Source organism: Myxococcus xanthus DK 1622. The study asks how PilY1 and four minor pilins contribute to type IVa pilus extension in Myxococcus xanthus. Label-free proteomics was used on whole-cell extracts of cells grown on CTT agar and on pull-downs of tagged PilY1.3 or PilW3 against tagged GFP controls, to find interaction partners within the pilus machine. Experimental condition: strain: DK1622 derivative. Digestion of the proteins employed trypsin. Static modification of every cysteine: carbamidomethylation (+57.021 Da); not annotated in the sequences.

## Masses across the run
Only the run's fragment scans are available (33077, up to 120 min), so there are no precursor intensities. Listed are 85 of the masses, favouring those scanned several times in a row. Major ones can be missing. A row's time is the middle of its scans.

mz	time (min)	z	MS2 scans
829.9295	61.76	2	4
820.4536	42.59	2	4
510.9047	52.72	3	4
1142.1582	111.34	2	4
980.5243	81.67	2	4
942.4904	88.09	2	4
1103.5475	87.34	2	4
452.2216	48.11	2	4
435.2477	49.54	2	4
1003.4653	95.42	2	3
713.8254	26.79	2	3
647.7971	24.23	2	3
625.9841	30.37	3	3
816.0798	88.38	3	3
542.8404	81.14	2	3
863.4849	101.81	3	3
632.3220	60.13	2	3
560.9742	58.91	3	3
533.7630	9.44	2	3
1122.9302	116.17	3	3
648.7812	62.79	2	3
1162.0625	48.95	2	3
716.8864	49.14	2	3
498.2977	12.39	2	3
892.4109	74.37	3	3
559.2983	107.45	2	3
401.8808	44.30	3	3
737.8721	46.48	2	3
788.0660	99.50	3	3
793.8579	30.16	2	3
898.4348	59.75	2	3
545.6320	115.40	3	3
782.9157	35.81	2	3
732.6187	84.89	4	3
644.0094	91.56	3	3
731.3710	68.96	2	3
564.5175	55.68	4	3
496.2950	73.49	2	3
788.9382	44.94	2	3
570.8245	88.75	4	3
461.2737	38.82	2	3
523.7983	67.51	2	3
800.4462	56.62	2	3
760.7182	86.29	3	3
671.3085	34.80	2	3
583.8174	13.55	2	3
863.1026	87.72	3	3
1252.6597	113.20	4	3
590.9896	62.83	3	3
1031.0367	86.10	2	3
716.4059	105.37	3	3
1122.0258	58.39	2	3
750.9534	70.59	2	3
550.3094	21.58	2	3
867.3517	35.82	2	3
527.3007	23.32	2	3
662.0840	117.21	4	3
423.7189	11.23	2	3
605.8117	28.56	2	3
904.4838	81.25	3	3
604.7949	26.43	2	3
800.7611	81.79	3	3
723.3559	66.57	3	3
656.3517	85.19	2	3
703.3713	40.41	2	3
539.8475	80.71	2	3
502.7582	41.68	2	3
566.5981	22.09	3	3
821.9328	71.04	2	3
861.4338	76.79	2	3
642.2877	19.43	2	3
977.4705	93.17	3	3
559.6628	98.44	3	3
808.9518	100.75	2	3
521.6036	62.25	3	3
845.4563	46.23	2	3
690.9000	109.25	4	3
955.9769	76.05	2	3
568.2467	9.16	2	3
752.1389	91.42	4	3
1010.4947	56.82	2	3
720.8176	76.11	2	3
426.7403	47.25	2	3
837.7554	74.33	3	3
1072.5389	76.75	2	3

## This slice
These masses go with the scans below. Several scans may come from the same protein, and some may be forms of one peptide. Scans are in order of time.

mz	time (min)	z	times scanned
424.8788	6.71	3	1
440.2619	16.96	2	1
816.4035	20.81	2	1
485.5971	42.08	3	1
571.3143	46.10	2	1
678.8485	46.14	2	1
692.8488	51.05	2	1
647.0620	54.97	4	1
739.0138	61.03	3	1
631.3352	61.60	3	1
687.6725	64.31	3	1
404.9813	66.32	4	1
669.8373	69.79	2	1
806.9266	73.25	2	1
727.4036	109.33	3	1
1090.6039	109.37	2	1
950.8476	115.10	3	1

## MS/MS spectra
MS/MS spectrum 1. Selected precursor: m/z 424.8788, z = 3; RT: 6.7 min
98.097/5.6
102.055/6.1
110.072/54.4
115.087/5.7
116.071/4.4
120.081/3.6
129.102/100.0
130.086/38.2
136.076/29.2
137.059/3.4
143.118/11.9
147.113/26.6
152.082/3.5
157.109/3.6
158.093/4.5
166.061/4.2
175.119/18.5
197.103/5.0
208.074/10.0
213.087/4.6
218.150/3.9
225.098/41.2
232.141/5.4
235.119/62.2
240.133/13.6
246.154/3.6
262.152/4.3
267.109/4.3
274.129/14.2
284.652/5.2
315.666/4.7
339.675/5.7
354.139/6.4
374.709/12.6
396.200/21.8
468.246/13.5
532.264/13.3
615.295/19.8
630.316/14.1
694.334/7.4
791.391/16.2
Peak identities: 147.113: y1, 218.150: y2, 468.246: y4, 694.334: y6, 791.391: y7, 396.200: y7++, 225.098: b2, 354.139: b3, 129.102: y1-H2O, 130.086: y1-NH3, 197.103: a2, 267.109: int. HE, 102.055: imm(E), 110.072: imm(H), 136.076: imm(Y)
Hits:
- SHEKPPESYAK (confidence 99%)

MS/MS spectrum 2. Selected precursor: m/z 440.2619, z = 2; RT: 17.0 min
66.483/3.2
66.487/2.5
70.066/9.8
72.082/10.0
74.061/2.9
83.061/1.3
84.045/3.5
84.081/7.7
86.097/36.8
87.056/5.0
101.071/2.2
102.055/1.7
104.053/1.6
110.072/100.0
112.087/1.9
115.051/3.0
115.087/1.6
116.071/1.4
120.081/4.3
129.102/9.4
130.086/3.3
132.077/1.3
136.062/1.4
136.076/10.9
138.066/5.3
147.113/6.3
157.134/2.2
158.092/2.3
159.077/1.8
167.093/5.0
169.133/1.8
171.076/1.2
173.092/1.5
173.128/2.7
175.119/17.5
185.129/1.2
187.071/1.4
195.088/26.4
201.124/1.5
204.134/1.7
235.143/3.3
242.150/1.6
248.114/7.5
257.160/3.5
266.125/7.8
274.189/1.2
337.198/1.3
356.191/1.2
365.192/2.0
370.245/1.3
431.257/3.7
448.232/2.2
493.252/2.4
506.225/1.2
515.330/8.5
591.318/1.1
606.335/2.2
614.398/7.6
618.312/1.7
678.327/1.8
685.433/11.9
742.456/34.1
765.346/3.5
Peak identities: 175.119: y1, 274.189: y2, 515.330: y5, 614.398: y6, 685.433: y7, 742.456: y8, 195.088: b2, 266.125: b3, 365.192: b4, 493.252: b6, 606.335: b7, 158.092: y1-NH3, 257.160: y2-NH3, 370.245: y3-NH3, 248.114: b3-H2O, 167.093: a2, 337.198: a4, 431.257: parent-H2O++, 157.134: int. AL-CO, 185.129: int. AL, 242.150: int. GAL, 72.082: imm(V), 86.097: imm(L/I), 110.072: imm(H), 112.087: imm(R-NH3)
Hits:
- HGAVGALVR (confidence 99%)

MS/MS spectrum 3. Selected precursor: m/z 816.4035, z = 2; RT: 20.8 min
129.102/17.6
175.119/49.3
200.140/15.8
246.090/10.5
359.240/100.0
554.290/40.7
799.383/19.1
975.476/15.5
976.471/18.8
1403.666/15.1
Peak identities: no ion series assigned
Hits: no reliable match

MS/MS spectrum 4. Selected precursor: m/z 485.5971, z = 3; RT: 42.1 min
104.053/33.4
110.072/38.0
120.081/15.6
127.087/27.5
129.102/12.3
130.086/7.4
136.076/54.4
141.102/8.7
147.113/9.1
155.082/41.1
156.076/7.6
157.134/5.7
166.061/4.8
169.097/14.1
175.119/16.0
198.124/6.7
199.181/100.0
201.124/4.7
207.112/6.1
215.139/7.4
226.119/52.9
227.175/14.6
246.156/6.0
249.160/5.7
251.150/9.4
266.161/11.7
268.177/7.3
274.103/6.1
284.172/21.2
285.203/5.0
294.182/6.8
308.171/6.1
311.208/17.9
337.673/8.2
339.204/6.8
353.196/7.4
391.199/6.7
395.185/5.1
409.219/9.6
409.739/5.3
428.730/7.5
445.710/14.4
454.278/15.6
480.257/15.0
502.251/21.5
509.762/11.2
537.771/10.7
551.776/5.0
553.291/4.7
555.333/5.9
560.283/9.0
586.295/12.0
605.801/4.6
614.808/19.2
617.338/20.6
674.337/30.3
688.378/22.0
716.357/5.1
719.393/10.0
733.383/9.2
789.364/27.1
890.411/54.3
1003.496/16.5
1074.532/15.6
Peak identities: 175.119: y1, 246.156: y2, 409.219: y3, 480.257: y4, 674.337: y6, 337.673: y6++, 789.364: y7, 395.185: y7++, 890.411: y8, 445.710: y8++, 1003.496: y9, 502.251: y9++, 1074.532: y10, 537.771: y10++, 586.295: y11++, 391.199: y11+++, 614.808: y12++, 227.175: b2, 605.801: y12-H2O++, 199.181: a2, 127.087: int. GP-CO, 141.102: int. PA-CO, 155.082: int. GP, 169.097: int. PA, 215.139: int. LT, 226.119: int. GPA, 274.103: int. TDG, 339.204: int. IGPA, 110.072: imm(H), 136.076: imm(Y)
Hits:
- LIGPALTDGHAYAR (confidence 99%)

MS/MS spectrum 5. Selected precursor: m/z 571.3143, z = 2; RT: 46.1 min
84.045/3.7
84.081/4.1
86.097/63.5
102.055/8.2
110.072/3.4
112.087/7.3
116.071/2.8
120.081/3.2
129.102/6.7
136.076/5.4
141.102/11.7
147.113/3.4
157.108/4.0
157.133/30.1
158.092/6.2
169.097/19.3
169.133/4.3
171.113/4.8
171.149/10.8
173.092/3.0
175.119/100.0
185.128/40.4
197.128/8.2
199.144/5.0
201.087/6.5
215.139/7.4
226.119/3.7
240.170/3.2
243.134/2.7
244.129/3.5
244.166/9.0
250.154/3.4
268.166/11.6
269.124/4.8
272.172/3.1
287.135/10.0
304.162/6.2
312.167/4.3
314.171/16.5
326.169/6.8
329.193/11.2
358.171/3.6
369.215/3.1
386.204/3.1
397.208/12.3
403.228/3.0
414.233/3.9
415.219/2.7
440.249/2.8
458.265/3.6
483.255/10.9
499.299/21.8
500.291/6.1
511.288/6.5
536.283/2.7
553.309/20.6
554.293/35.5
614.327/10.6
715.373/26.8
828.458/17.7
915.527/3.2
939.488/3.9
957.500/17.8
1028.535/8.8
Peak identities: 175.119: y1, 272.172: y2, 329.193: y3, 499.299: y5, 250.154: y5++, 614.327: y6, 715.373: y7, 828.458: y8, 957.500: y9, 1028.535: y10, 185.128: b2, 314.171: b3, 157.108: y1-H2O, 158.092: y1-NH3, 312.167: y3-NH3, 939.488: y9-H2O, 157.133: a2, 171.113: int. GI, 173.092: int. AE-CO, 197.128: int. LT-H2O, 201.087: int. AE, 215.139: int. LT, 243.134: int. EL, 268.166: int. IGP, 415.219: int. AELT, 84.045: imm(E-H2O), 86.097: imm(L/I), 102.055: imm(E), 112.087: imm(R-NH3)
Hits:
- LAELTDGIGPR (confidence 99%)

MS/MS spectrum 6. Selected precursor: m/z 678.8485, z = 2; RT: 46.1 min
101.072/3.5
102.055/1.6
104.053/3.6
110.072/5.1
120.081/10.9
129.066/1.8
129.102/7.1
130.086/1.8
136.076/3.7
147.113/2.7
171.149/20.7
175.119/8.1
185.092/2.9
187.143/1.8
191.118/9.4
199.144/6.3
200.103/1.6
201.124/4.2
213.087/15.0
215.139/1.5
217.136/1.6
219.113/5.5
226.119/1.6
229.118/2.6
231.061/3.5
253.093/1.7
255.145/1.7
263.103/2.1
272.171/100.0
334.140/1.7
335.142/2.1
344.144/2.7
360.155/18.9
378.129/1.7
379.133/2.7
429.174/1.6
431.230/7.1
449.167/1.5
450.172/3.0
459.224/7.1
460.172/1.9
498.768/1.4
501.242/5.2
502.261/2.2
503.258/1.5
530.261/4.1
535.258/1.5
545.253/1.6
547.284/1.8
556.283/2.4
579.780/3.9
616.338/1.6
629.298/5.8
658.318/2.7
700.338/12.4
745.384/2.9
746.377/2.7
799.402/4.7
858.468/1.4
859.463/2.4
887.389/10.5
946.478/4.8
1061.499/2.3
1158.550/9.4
Peak identities: 175.119: y1, 272.171: y2, 501.242: y5, 629.298: y6, 700.338: y7, 799.402: y8, 946.478: y9, 1061.499: y10, 1158.550: y11, 579.780: y11++, 199.144: b2, 255.145: y2-NH3, 171.149: a2, 185.092: int. PD-CO, 200.103: int. AQ, 213.087: int. PD, 263.103: int. DF, 360.155: int. PDF, 459.224: int. VPDF, 530.261: int. PDFVA, 658.318: int. PDFVAQ, 101.072: imm(Q), 120.081: imm(F)
Hits:
- VVPDFVAQGGDPR (confidence 99%)

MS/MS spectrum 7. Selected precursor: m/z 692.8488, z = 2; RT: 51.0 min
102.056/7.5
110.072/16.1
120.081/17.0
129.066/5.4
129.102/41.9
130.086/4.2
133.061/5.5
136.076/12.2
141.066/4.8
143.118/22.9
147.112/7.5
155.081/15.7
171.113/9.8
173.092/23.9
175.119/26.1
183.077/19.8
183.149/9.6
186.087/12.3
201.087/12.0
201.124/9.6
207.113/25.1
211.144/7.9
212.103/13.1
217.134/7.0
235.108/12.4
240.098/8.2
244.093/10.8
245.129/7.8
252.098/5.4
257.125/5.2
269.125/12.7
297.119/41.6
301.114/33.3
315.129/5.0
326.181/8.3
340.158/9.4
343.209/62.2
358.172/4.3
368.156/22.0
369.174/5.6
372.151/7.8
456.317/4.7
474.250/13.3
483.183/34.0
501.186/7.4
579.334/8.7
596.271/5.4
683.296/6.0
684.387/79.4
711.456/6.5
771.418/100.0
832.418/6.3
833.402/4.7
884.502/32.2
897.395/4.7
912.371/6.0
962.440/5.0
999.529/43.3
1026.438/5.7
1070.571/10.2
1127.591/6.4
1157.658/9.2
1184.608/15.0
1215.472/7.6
Peak identities: 175.119: y1, 343.209: y3, 474.250: y4, 684.387: y6, 771.418: y7, 884.502: y8, 999.529: y9, 1070.571: y10, 1127.591: y11, 1184.608: y12, 201.087: b2, 315.129: b4, 326.181: y3-NH3, 183.077: b2-H2O, 240.098: b3-H2O, 297.119: b4-H2O, 368.156: b5-H2O, 483.183: b6-H2O, 596.271: b7-H2O, 683.296: b8-H2O, 102.056: a1, 173.092: a2, 129.066: int. AG, 183.149: int. PL-CO, 186.087: int. AGG, 201.124: int. IS, 211.144: int. PL, 244.093: int. GAD, 257.125: int. AGGA, 301.114: int. GGAD
Hits:
- EAGGADISPLMPAR (confidence 99%)

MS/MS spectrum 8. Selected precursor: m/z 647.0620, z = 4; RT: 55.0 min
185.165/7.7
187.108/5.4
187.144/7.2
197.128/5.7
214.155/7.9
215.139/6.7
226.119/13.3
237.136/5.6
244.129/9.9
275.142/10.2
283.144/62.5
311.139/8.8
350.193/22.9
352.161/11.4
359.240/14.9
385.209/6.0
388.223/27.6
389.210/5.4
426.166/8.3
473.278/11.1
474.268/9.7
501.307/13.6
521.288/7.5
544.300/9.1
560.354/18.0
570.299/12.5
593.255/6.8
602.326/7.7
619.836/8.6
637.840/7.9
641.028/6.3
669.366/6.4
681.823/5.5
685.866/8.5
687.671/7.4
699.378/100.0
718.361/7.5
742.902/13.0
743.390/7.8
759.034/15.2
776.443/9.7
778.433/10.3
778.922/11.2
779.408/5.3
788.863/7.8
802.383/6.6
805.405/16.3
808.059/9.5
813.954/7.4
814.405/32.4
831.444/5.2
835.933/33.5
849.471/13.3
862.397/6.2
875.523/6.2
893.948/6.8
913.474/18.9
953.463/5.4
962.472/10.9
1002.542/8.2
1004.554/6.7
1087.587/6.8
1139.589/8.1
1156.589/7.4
Peak identities: 359.240: y3, 474.268: y4, 602.326: y5, 699.378: y6, 350.193: y6++, 814.405: y7, 913.474: y8, 521.288: y9++, 1156.589: y10, 685.866: y12++, 893.948: y16++, 962.472: y17++, 687.671: y18+++, 759.034: y20+++, 808.059: y21+++, 311.139: b2, 426.166: b3, 953.463: y17-H2O++, 283.144: a2, 187.144: int. TL-CO, 197.128: int. TL-H2O, 215.139: int. TL, 226.119: int. PQ, 237.136: int. VH, 244.129: int. DK, 352.161: int. DVH
Hits:
- YFDVHHTEADTLDKVDPQDLAR (confidence 99%)

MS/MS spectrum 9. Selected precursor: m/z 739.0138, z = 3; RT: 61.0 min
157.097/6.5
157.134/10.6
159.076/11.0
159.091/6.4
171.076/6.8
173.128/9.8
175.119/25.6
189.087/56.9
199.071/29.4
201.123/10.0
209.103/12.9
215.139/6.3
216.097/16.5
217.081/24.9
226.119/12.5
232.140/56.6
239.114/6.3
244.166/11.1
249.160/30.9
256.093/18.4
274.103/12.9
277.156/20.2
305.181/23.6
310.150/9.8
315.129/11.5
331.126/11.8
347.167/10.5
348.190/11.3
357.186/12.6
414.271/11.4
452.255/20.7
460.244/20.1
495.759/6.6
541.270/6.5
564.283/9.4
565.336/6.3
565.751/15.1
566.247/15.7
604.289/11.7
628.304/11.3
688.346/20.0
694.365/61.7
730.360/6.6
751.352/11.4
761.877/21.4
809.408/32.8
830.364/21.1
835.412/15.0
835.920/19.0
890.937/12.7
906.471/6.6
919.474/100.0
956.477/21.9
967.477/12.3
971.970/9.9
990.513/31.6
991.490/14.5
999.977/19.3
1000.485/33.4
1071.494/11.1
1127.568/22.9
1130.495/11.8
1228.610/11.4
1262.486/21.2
Peak identities: 175.119: y1, 232.140: y2, 347.167: y3, 460.244: y4, 694.365: y6, 919.474: y8, 990.513: y9, 495.759: y9++, 1127.568: y10, 564.283: y10++, 1228.610: y11, 688.346: y12++, 761.877: y13++, 835.412: y14++, 999.977: y18++, 217.081: b2, 274.103: b3, 331.126: b4, 890.937: y15-NH3++, 199.071: b2-H2O, 256.093: b3-H2O, 189.087: a2, 159.076: int. TG, 209.103: int. HA, 216.097: int. SQ, 226.119: int. PQ, 239.114: int. TH, 310.150: int. THA, 835.920: y14++ 13C, 1000.485: y18++ 13C
Hits:
- DTGGSQFFFTHAPQPHLDGR (confidence 99%)
Apparently also in the isolation window: AERPSSSDSDDDFDELFGTK (3+, m/z 739.99): 305.181: y3, 357.186: b3, 541.270: b5, 565.336: y5, 628.304: b6, 809.408: y7, 830.364: b8, 956.477: y8, 1071.494: y9

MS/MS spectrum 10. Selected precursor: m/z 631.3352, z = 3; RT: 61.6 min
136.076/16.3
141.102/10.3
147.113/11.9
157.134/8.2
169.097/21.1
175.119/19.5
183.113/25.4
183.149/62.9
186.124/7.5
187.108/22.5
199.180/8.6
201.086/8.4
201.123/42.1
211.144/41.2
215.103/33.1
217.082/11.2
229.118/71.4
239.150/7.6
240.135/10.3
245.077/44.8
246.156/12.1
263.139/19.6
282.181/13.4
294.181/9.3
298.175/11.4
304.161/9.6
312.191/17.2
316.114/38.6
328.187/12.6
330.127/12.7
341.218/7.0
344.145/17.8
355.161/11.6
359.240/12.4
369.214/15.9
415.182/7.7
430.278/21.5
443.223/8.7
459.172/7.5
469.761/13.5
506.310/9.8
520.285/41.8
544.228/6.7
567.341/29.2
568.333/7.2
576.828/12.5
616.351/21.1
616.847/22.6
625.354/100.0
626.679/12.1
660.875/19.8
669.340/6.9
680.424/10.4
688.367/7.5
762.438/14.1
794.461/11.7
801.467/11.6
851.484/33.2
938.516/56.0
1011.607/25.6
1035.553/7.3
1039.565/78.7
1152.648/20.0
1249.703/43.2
Peak identities: 175.119: y1, 246.156: y2, 359.240: y3, 430.278: y4, 567.341: y5, 680.424: y6, 794.461: y7, 851.484: y8, 938.516: y9, 469.761: y9++, 1039.565: y10, 520.285: y10++, 1152.648: y11, 576.828: y11++, 1249.703: y12, 625.354: y12++, 660.875: y13++, 229.118: b2, 328.187: b3, 616.351: y12-H2O++, 616.847: y12-NH3++, 201.123: a2, 141.102: int. AP-CO, 169.097: int. AP, 183.149: int. PL-CO, 187.108: int. DV-CO, 201.086: int. EA, 211.144: int. PL, 215.103: int. DV, 217.082: int. DE-CO, 245.077: int. DE, 282.181: int. APL, 294.181: int. PLT-H2O, 312.191: int. PLT, 316.114: int. DEA, 330.127: int. DVD, 344.145: int. VDE, 415.182: int. VDEA, 459.172: int. DVDE
Hits:
- LDVDEAPLTSGNLHALAR (confidence 99%)

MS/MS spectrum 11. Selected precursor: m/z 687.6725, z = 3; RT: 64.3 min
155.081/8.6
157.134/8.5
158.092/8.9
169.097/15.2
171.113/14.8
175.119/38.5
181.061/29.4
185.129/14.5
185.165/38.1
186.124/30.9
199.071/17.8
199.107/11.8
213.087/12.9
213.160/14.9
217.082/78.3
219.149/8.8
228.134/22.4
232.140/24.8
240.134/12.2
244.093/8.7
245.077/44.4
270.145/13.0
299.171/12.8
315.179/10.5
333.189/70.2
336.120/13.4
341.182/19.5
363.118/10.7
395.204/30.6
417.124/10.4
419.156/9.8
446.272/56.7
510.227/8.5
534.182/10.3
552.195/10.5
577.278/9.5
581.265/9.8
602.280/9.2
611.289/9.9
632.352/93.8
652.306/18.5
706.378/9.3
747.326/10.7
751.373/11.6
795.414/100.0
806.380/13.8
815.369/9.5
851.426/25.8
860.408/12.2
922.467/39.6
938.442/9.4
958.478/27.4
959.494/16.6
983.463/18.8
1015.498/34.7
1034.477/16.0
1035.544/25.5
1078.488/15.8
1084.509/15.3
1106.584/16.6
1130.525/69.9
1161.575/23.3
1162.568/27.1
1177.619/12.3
Peak identities: 175.119: y1, 232.140: y2, 395.204: y3, 510.227: y4, 581.265: y5, 652.306: y6, 751.373: y7, 983.463: y9, 1084.509: y10, 611.289: y11++, 815.369: y14++, 938.442: y16++, 186.124: b2, 333.189: b3, 158.092: y1-NH3, 602.280: y11-H2O++, 806.380: y14-H2O++, 169.097: b2-NH3, 315.179: b3-H2O, 959.494: b8-H2O, 336.120: int. DYG
Hits:
- GKFVFFNHTMTVAADYGR (confidence 99%)
Apparently also in the isolation window: DEDGYYWITGR (2+, m/z 687.80): 245.077: b2, 417.124: b4, 446.272: y4, 632.352: y5, 795.414: y6, 958.478: y7, 1015.498: y8, 1130.525: y9

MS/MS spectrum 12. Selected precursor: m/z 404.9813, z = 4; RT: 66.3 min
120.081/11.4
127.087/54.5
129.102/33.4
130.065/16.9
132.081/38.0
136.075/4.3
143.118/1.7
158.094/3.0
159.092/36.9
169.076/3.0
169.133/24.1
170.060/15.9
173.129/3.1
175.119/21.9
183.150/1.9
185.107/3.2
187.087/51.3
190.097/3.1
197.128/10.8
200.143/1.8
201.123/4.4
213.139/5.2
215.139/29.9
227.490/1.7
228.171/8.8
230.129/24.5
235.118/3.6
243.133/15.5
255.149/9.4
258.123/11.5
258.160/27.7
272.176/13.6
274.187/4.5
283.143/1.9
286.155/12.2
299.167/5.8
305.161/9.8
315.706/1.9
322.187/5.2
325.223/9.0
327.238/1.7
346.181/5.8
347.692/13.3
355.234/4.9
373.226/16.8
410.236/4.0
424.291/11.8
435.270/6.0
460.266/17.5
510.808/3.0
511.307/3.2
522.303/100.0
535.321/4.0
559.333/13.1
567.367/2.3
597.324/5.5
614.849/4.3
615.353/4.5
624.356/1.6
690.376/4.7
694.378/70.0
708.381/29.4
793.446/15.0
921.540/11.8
Peak identities: 175.119: y1, 274.187: y2, 460.266: y3, 597.324: y4, 299.167: y4++, 694.378: y5, 347.692: y5++, 793.446: y6, 921.540: y7, 510.808: y8++, 559.333: y9++, 373.226: y9+++, 258.123: b2, 158.094: y1-NH3, 614.849: y10-H2O++, 230.129: a2, 325.223: int. PVK, 327.238: int. VKV, 424.291: int. PVKV, 159.092: imm(W), 511.307: y8++ 13C, 615.353: y10-H2O++ 13C
Hits:
- AWLEPVKVPHWVR (confidence 99%)

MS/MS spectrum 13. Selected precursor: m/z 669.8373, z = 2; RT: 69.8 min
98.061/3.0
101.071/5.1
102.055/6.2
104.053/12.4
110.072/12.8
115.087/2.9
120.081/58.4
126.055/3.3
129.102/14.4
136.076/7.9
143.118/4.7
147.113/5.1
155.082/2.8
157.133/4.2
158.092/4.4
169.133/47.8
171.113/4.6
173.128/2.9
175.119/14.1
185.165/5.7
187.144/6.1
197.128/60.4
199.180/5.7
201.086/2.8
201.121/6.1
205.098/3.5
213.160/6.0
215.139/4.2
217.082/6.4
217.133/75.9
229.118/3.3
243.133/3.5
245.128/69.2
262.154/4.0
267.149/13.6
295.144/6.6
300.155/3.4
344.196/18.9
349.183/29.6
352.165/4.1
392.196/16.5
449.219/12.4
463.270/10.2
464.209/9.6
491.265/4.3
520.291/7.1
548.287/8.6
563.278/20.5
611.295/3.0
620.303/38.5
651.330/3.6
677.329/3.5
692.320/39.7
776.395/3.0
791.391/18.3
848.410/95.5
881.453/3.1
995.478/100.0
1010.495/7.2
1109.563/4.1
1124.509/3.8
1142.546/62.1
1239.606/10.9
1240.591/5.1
Peak identities: 175.119: y1, 262.154: y2, 349.183: y3, 464.209: y4, 563.278: y5, 692.320: y6, 791.391: y7, 848.410: y8, 995.478: y9, 1142.546: y10, 1239.606: y11, 620.303: y11++, 197.128: b2, 344.196: b3, 491.265: b4, 548.287: b5, 776.395: b7, 158.092: y1-NH3, 611.295: y11-H2O++, 169.133: a2, 463.270: a4, 520.291: a5, 201.121: int. VE-CO, 205.098: int. FG, 217.133: int. PF-CO, 229.118: int. VE, 245.128: int. PF, 267.149: int. FF-CO, 295.144: int. FF, 352.165: int. FFG, 392.196: int. PFF, 449.219: int. PFFG, 677.329: int. PFFGVE, 102.055: imm(E), 120.081: imm(F)
Hits:
- VPFFGVEVDSSR (confidence 99%)

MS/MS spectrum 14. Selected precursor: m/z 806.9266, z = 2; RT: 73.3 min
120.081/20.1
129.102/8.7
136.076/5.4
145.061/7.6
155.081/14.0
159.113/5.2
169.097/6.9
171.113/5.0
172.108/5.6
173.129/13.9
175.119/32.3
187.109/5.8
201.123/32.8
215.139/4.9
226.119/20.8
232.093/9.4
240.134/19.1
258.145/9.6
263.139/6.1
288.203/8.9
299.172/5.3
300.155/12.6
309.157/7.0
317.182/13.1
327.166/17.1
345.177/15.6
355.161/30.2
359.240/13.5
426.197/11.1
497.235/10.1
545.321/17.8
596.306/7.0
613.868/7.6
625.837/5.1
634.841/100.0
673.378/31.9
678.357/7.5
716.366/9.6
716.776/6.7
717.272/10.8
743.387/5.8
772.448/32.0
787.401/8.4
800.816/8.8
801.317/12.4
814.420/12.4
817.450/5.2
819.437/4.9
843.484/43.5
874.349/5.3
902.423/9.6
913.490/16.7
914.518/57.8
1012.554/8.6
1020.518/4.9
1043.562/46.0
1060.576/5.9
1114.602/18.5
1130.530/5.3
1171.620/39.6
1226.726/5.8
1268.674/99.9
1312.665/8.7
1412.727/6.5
Peak identities: 175.119: y1, 288.203: y2, 359.240: y3, 545.321: y4, 673.378: y5, 772.448: y6, 843.484: y7, 914.518: y8, 1043.562: y9, 1114.602: y10, 1171.620: y11, 1268.674: y12, 634.841: y12++, 678.357: y13++, 1412.727: y14, 201.123: b2, 258.145: b3, 345.177: b4, 625.837: y12-H2O++, 240.134: b3-H2O, 327.166: b4-H2O, 173.129: a2, 317.182: a4, 145.061: int. SG, 155.081: int. PG, 171.113: int. AV, 226.119: int. PGA, 232.093: int. SGS, 299.172: int. AVQ, 355.161: int. PGAE, 426.197: int. PGAEA, 497.235: int. PGAEAA
Hits:
- LSGSPGAEAAVQWALR (confidence 99%)

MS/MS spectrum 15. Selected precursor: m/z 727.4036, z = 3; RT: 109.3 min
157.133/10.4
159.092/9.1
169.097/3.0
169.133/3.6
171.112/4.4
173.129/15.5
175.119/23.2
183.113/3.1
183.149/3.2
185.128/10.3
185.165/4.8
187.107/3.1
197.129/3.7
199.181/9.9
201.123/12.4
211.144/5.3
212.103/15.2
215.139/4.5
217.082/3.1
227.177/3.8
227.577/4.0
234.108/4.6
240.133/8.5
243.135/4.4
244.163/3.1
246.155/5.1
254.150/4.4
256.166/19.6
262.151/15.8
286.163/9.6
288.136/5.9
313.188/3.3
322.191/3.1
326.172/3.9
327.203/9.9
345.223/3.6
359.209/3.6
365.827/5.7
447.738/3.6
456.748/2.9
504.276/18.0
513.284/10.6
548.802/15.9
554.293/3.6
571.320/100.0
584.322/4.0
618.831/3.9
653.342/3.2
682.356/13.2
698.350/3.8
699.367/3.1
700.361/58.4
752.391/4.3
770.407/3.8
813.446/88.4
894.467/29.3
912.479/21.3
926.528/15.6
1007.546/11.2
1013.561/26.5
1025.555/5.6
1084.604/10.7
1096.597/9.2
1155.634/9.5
Peak identities: 175.119: y1, 246.155: y2, 345.223: y3, 571.320: y5, 286.163: y5++, 700.361: y6, 813.446: y7, 926.528: y8, 1013.561: y9, 1084.604: y10, 1155.634: y11, 256.166: b3, 327.203: b4, 698.350: b7, 912.479: b9, 1025.555: b10, 1096.597: b11, 554.293: y5-NH3, 682.356: y6-H2O, 894.467: b9-H2O, 1007.546: b10-H2O, 157.133: int. AL-CO, 171.112: int. VA, 173.129: int. SL-CO, 183.113: int. SL-H2O, 185.128: int. AL, 197.129: int. LT-H2O, 199.181: int. LL-CO, 201.123: int. SL, 215.139: int. LT, 227.177: int. LL, 243.135: int. LE, 313.188: int. LAQ, 326.172: int. PEV
Hits:
- AALAQQDLTLAASLLEPEVAR (confidence 99%)

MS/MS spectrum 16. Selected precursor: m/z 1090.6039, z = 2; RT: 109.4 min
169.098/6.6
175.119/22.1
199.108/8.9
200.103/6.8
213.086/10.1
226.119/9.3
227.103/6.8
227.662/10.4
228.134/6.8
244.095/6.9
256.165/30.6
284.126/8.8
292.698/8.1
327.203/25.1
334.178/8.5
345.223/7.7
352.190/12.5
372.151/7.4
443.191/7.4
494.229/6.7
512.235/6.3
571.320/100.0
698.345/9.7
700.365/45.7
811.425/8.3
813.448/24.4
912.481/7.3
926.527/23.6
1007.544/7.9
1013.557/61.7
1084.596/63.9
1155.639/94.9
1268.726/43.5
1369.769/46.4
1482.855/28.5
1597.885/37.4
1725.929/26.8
The same neutral mass as scan 15, at another charge and at about the same time. The peaks in common include that scan's y3, y5, y6, y7, y8, y9, y10 and y11.
Peak identities: 175.119: y1, 345.223: y3, 571.320: y5, 700.365: y6, 813.448: y7, 926.527: y8, 1013.557: y9, 1084.596: y10, 1155.639: y11, 1268.726: y12, 1369.769: y13, 1482.855: y14, 1597.885: y15, 1725.929: y16, 256.165: b3, 327.203: b4, 698.345: b7, 811.425: b8, 912.481: b9, 1007.544: b10-H2O, 199.108: int. EP-CO, 200.103: int. AQ, 227.103: int. EP, 244.095: int. QD, 372.151: int. QQD, 443.191: int. AQQD
Hits:
- AALAQQDLTLAASLLEPEVAR (confidence 99%)

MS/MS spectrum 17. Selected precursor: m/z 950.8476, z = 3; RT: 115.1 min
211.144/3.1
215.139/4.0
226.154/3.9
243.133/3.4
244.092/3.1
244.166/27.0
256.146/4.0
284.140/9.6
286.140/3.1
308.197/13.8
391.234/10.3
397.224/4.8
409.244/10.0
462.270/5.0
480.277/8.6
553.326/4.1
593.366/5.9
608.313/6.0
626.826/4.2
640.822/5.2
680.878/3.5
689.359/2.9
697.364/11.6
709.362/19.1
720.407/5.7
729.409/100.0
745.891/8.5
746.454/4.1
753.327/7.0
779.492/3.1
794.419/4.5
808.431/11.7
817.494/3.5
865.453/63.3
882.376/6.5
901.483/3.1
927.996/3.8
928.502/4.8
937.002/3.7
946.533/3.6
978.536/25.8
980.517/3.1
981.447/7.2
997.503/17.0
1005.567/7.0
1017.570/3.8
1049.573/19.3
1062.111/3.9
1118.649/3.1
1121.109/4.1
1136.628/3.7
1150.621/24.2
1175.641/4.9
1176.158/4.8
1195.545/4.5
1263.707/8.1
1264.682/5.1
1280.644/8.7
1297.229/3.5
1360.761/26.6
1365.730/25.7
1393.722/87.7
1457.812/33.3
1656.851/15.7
Peak identities: 608.313: y5, 709.362: y6, 808.431: y7, 865.453: y8, 978.536: y9, 1049.573: y10, 1150.621: y11, 1263.707: y12, 1360.761: y13, 680.878: y13++, 1457.812: y14, 729.409: y14++, 1005.567: y18++, 1062.111: y19++, 1118.649: y20++, 1176.158: y21++, 997.503: b10, 1280.644: b12, 640.822: b12++, 1393.722: b13, 697.364: b13++, 745.891: b14++, 794.419: b15++, 901.483: b17++, 937.002: b18++, 720.407: y14-H2O++, 927.996: b18-H2O++, 1365.730: a13, 211.144: int. LP, 215.139: int. LT, 244.092: int. QD, 256.146: int. PW-CO, 284.140: int. PW, 308.197: int. LPP, 397.224: int. PWL, 409.244: int. PPLT, 553.326: int. LRPW, 593.366: int. PPLTAL, 928.502: b18-H2O++ 13C
Hits:
- AGEGGQDLLRPWLPPLTALGVTQFSAR (confidence 99%)

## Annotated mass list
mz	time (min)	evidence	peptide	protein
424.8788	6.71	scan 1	SHEKPPESYAK	Spermine/spermidine synthase family protein (Q1D247)
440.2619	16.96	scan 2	HGAVGALVR	Carboxypeptidase Q (Q1DG40)
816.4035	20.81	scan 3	no label	-
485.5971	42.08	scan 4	LIGPALTDGHAYAR	Carboxypeptidase Q (Q1DG40)
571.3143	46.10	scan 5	LAELTDGIGPR	Carboxypeptidase Q (Q1DG40)
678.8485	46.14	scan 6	VVPDFVAQGGDPR	Peptidyl-prolyl cis-trans isomerase (Q1D3D1)
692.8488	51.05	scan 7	EAGGADISPLMPAR	Carboxypeptidase Q (Q1DG40)
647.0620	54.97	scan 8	YFDVHHTEADTLDKVDPQDLAR	Carboxypeptidase Q (Q1DG40)
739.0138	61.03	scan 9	DTGGSQFFFTHAPQPHLDGR	Peptidyl-prolyl cis-trans isomerase (Q1D3D1)
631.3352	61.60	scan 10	LDVDEAPLTSGNLHALAR	Peptidyl-prolyl cis-trans isomerase (Q1D3D1)
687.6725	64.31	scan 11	GKFVFFNHTMTVAADYGR	Carboxypeptidase Q (Q1DG40)
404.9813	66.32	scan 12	AWLEPVKVPHWVR	Carboxypeptidase Q (Q1DG40)
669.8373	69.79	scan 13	VPFFGVEVDSSR	Carboxypeptidase Q (Q1DG40)
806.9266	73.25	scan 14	LSGSPGAEAAVQWALR	Carboxypeptidase Q (Q1DG40)
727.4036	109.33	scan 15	AALAQQDLTLAASLLEPEVAR	Spermine/spermidine synthase family protein (Q1D247)
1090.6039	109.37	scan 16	AALAQQDLTLAASLLEPEVAR	Spermine/spermidine synthase family protein (Q1D247)
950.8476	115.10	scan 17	AGEGGQDLLRPWLPPLTALGVTQFSAR	Carboxypeptidase Q (Q1DG40)

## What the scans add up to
- Scans 1, 15 and 16: 2 peptides of Spermine/spermidine synthase family protein (MXAN_5122, Q1D247). These scans cover residues 477-487 and 856-876 of its 958 residues.
- Scans 2, 4, 5, 7, 8, 11, 12, 13, 14 and 17: 10 peptides of Carboxypeptidase Q (MXAN_0100, Q1DG40). These scans cover residues 54-94, 103-115, 171-188, 203-211 and 382-456 of its 501 residues.
- Scans 6, 9 and 10: 3 peptides of Peptidyl-prolyl cis-trans isomerase (MXAN_4676, Q1D3D1). These scans cover residues 22-39, 51-63 and 96-115 of its 148 residues.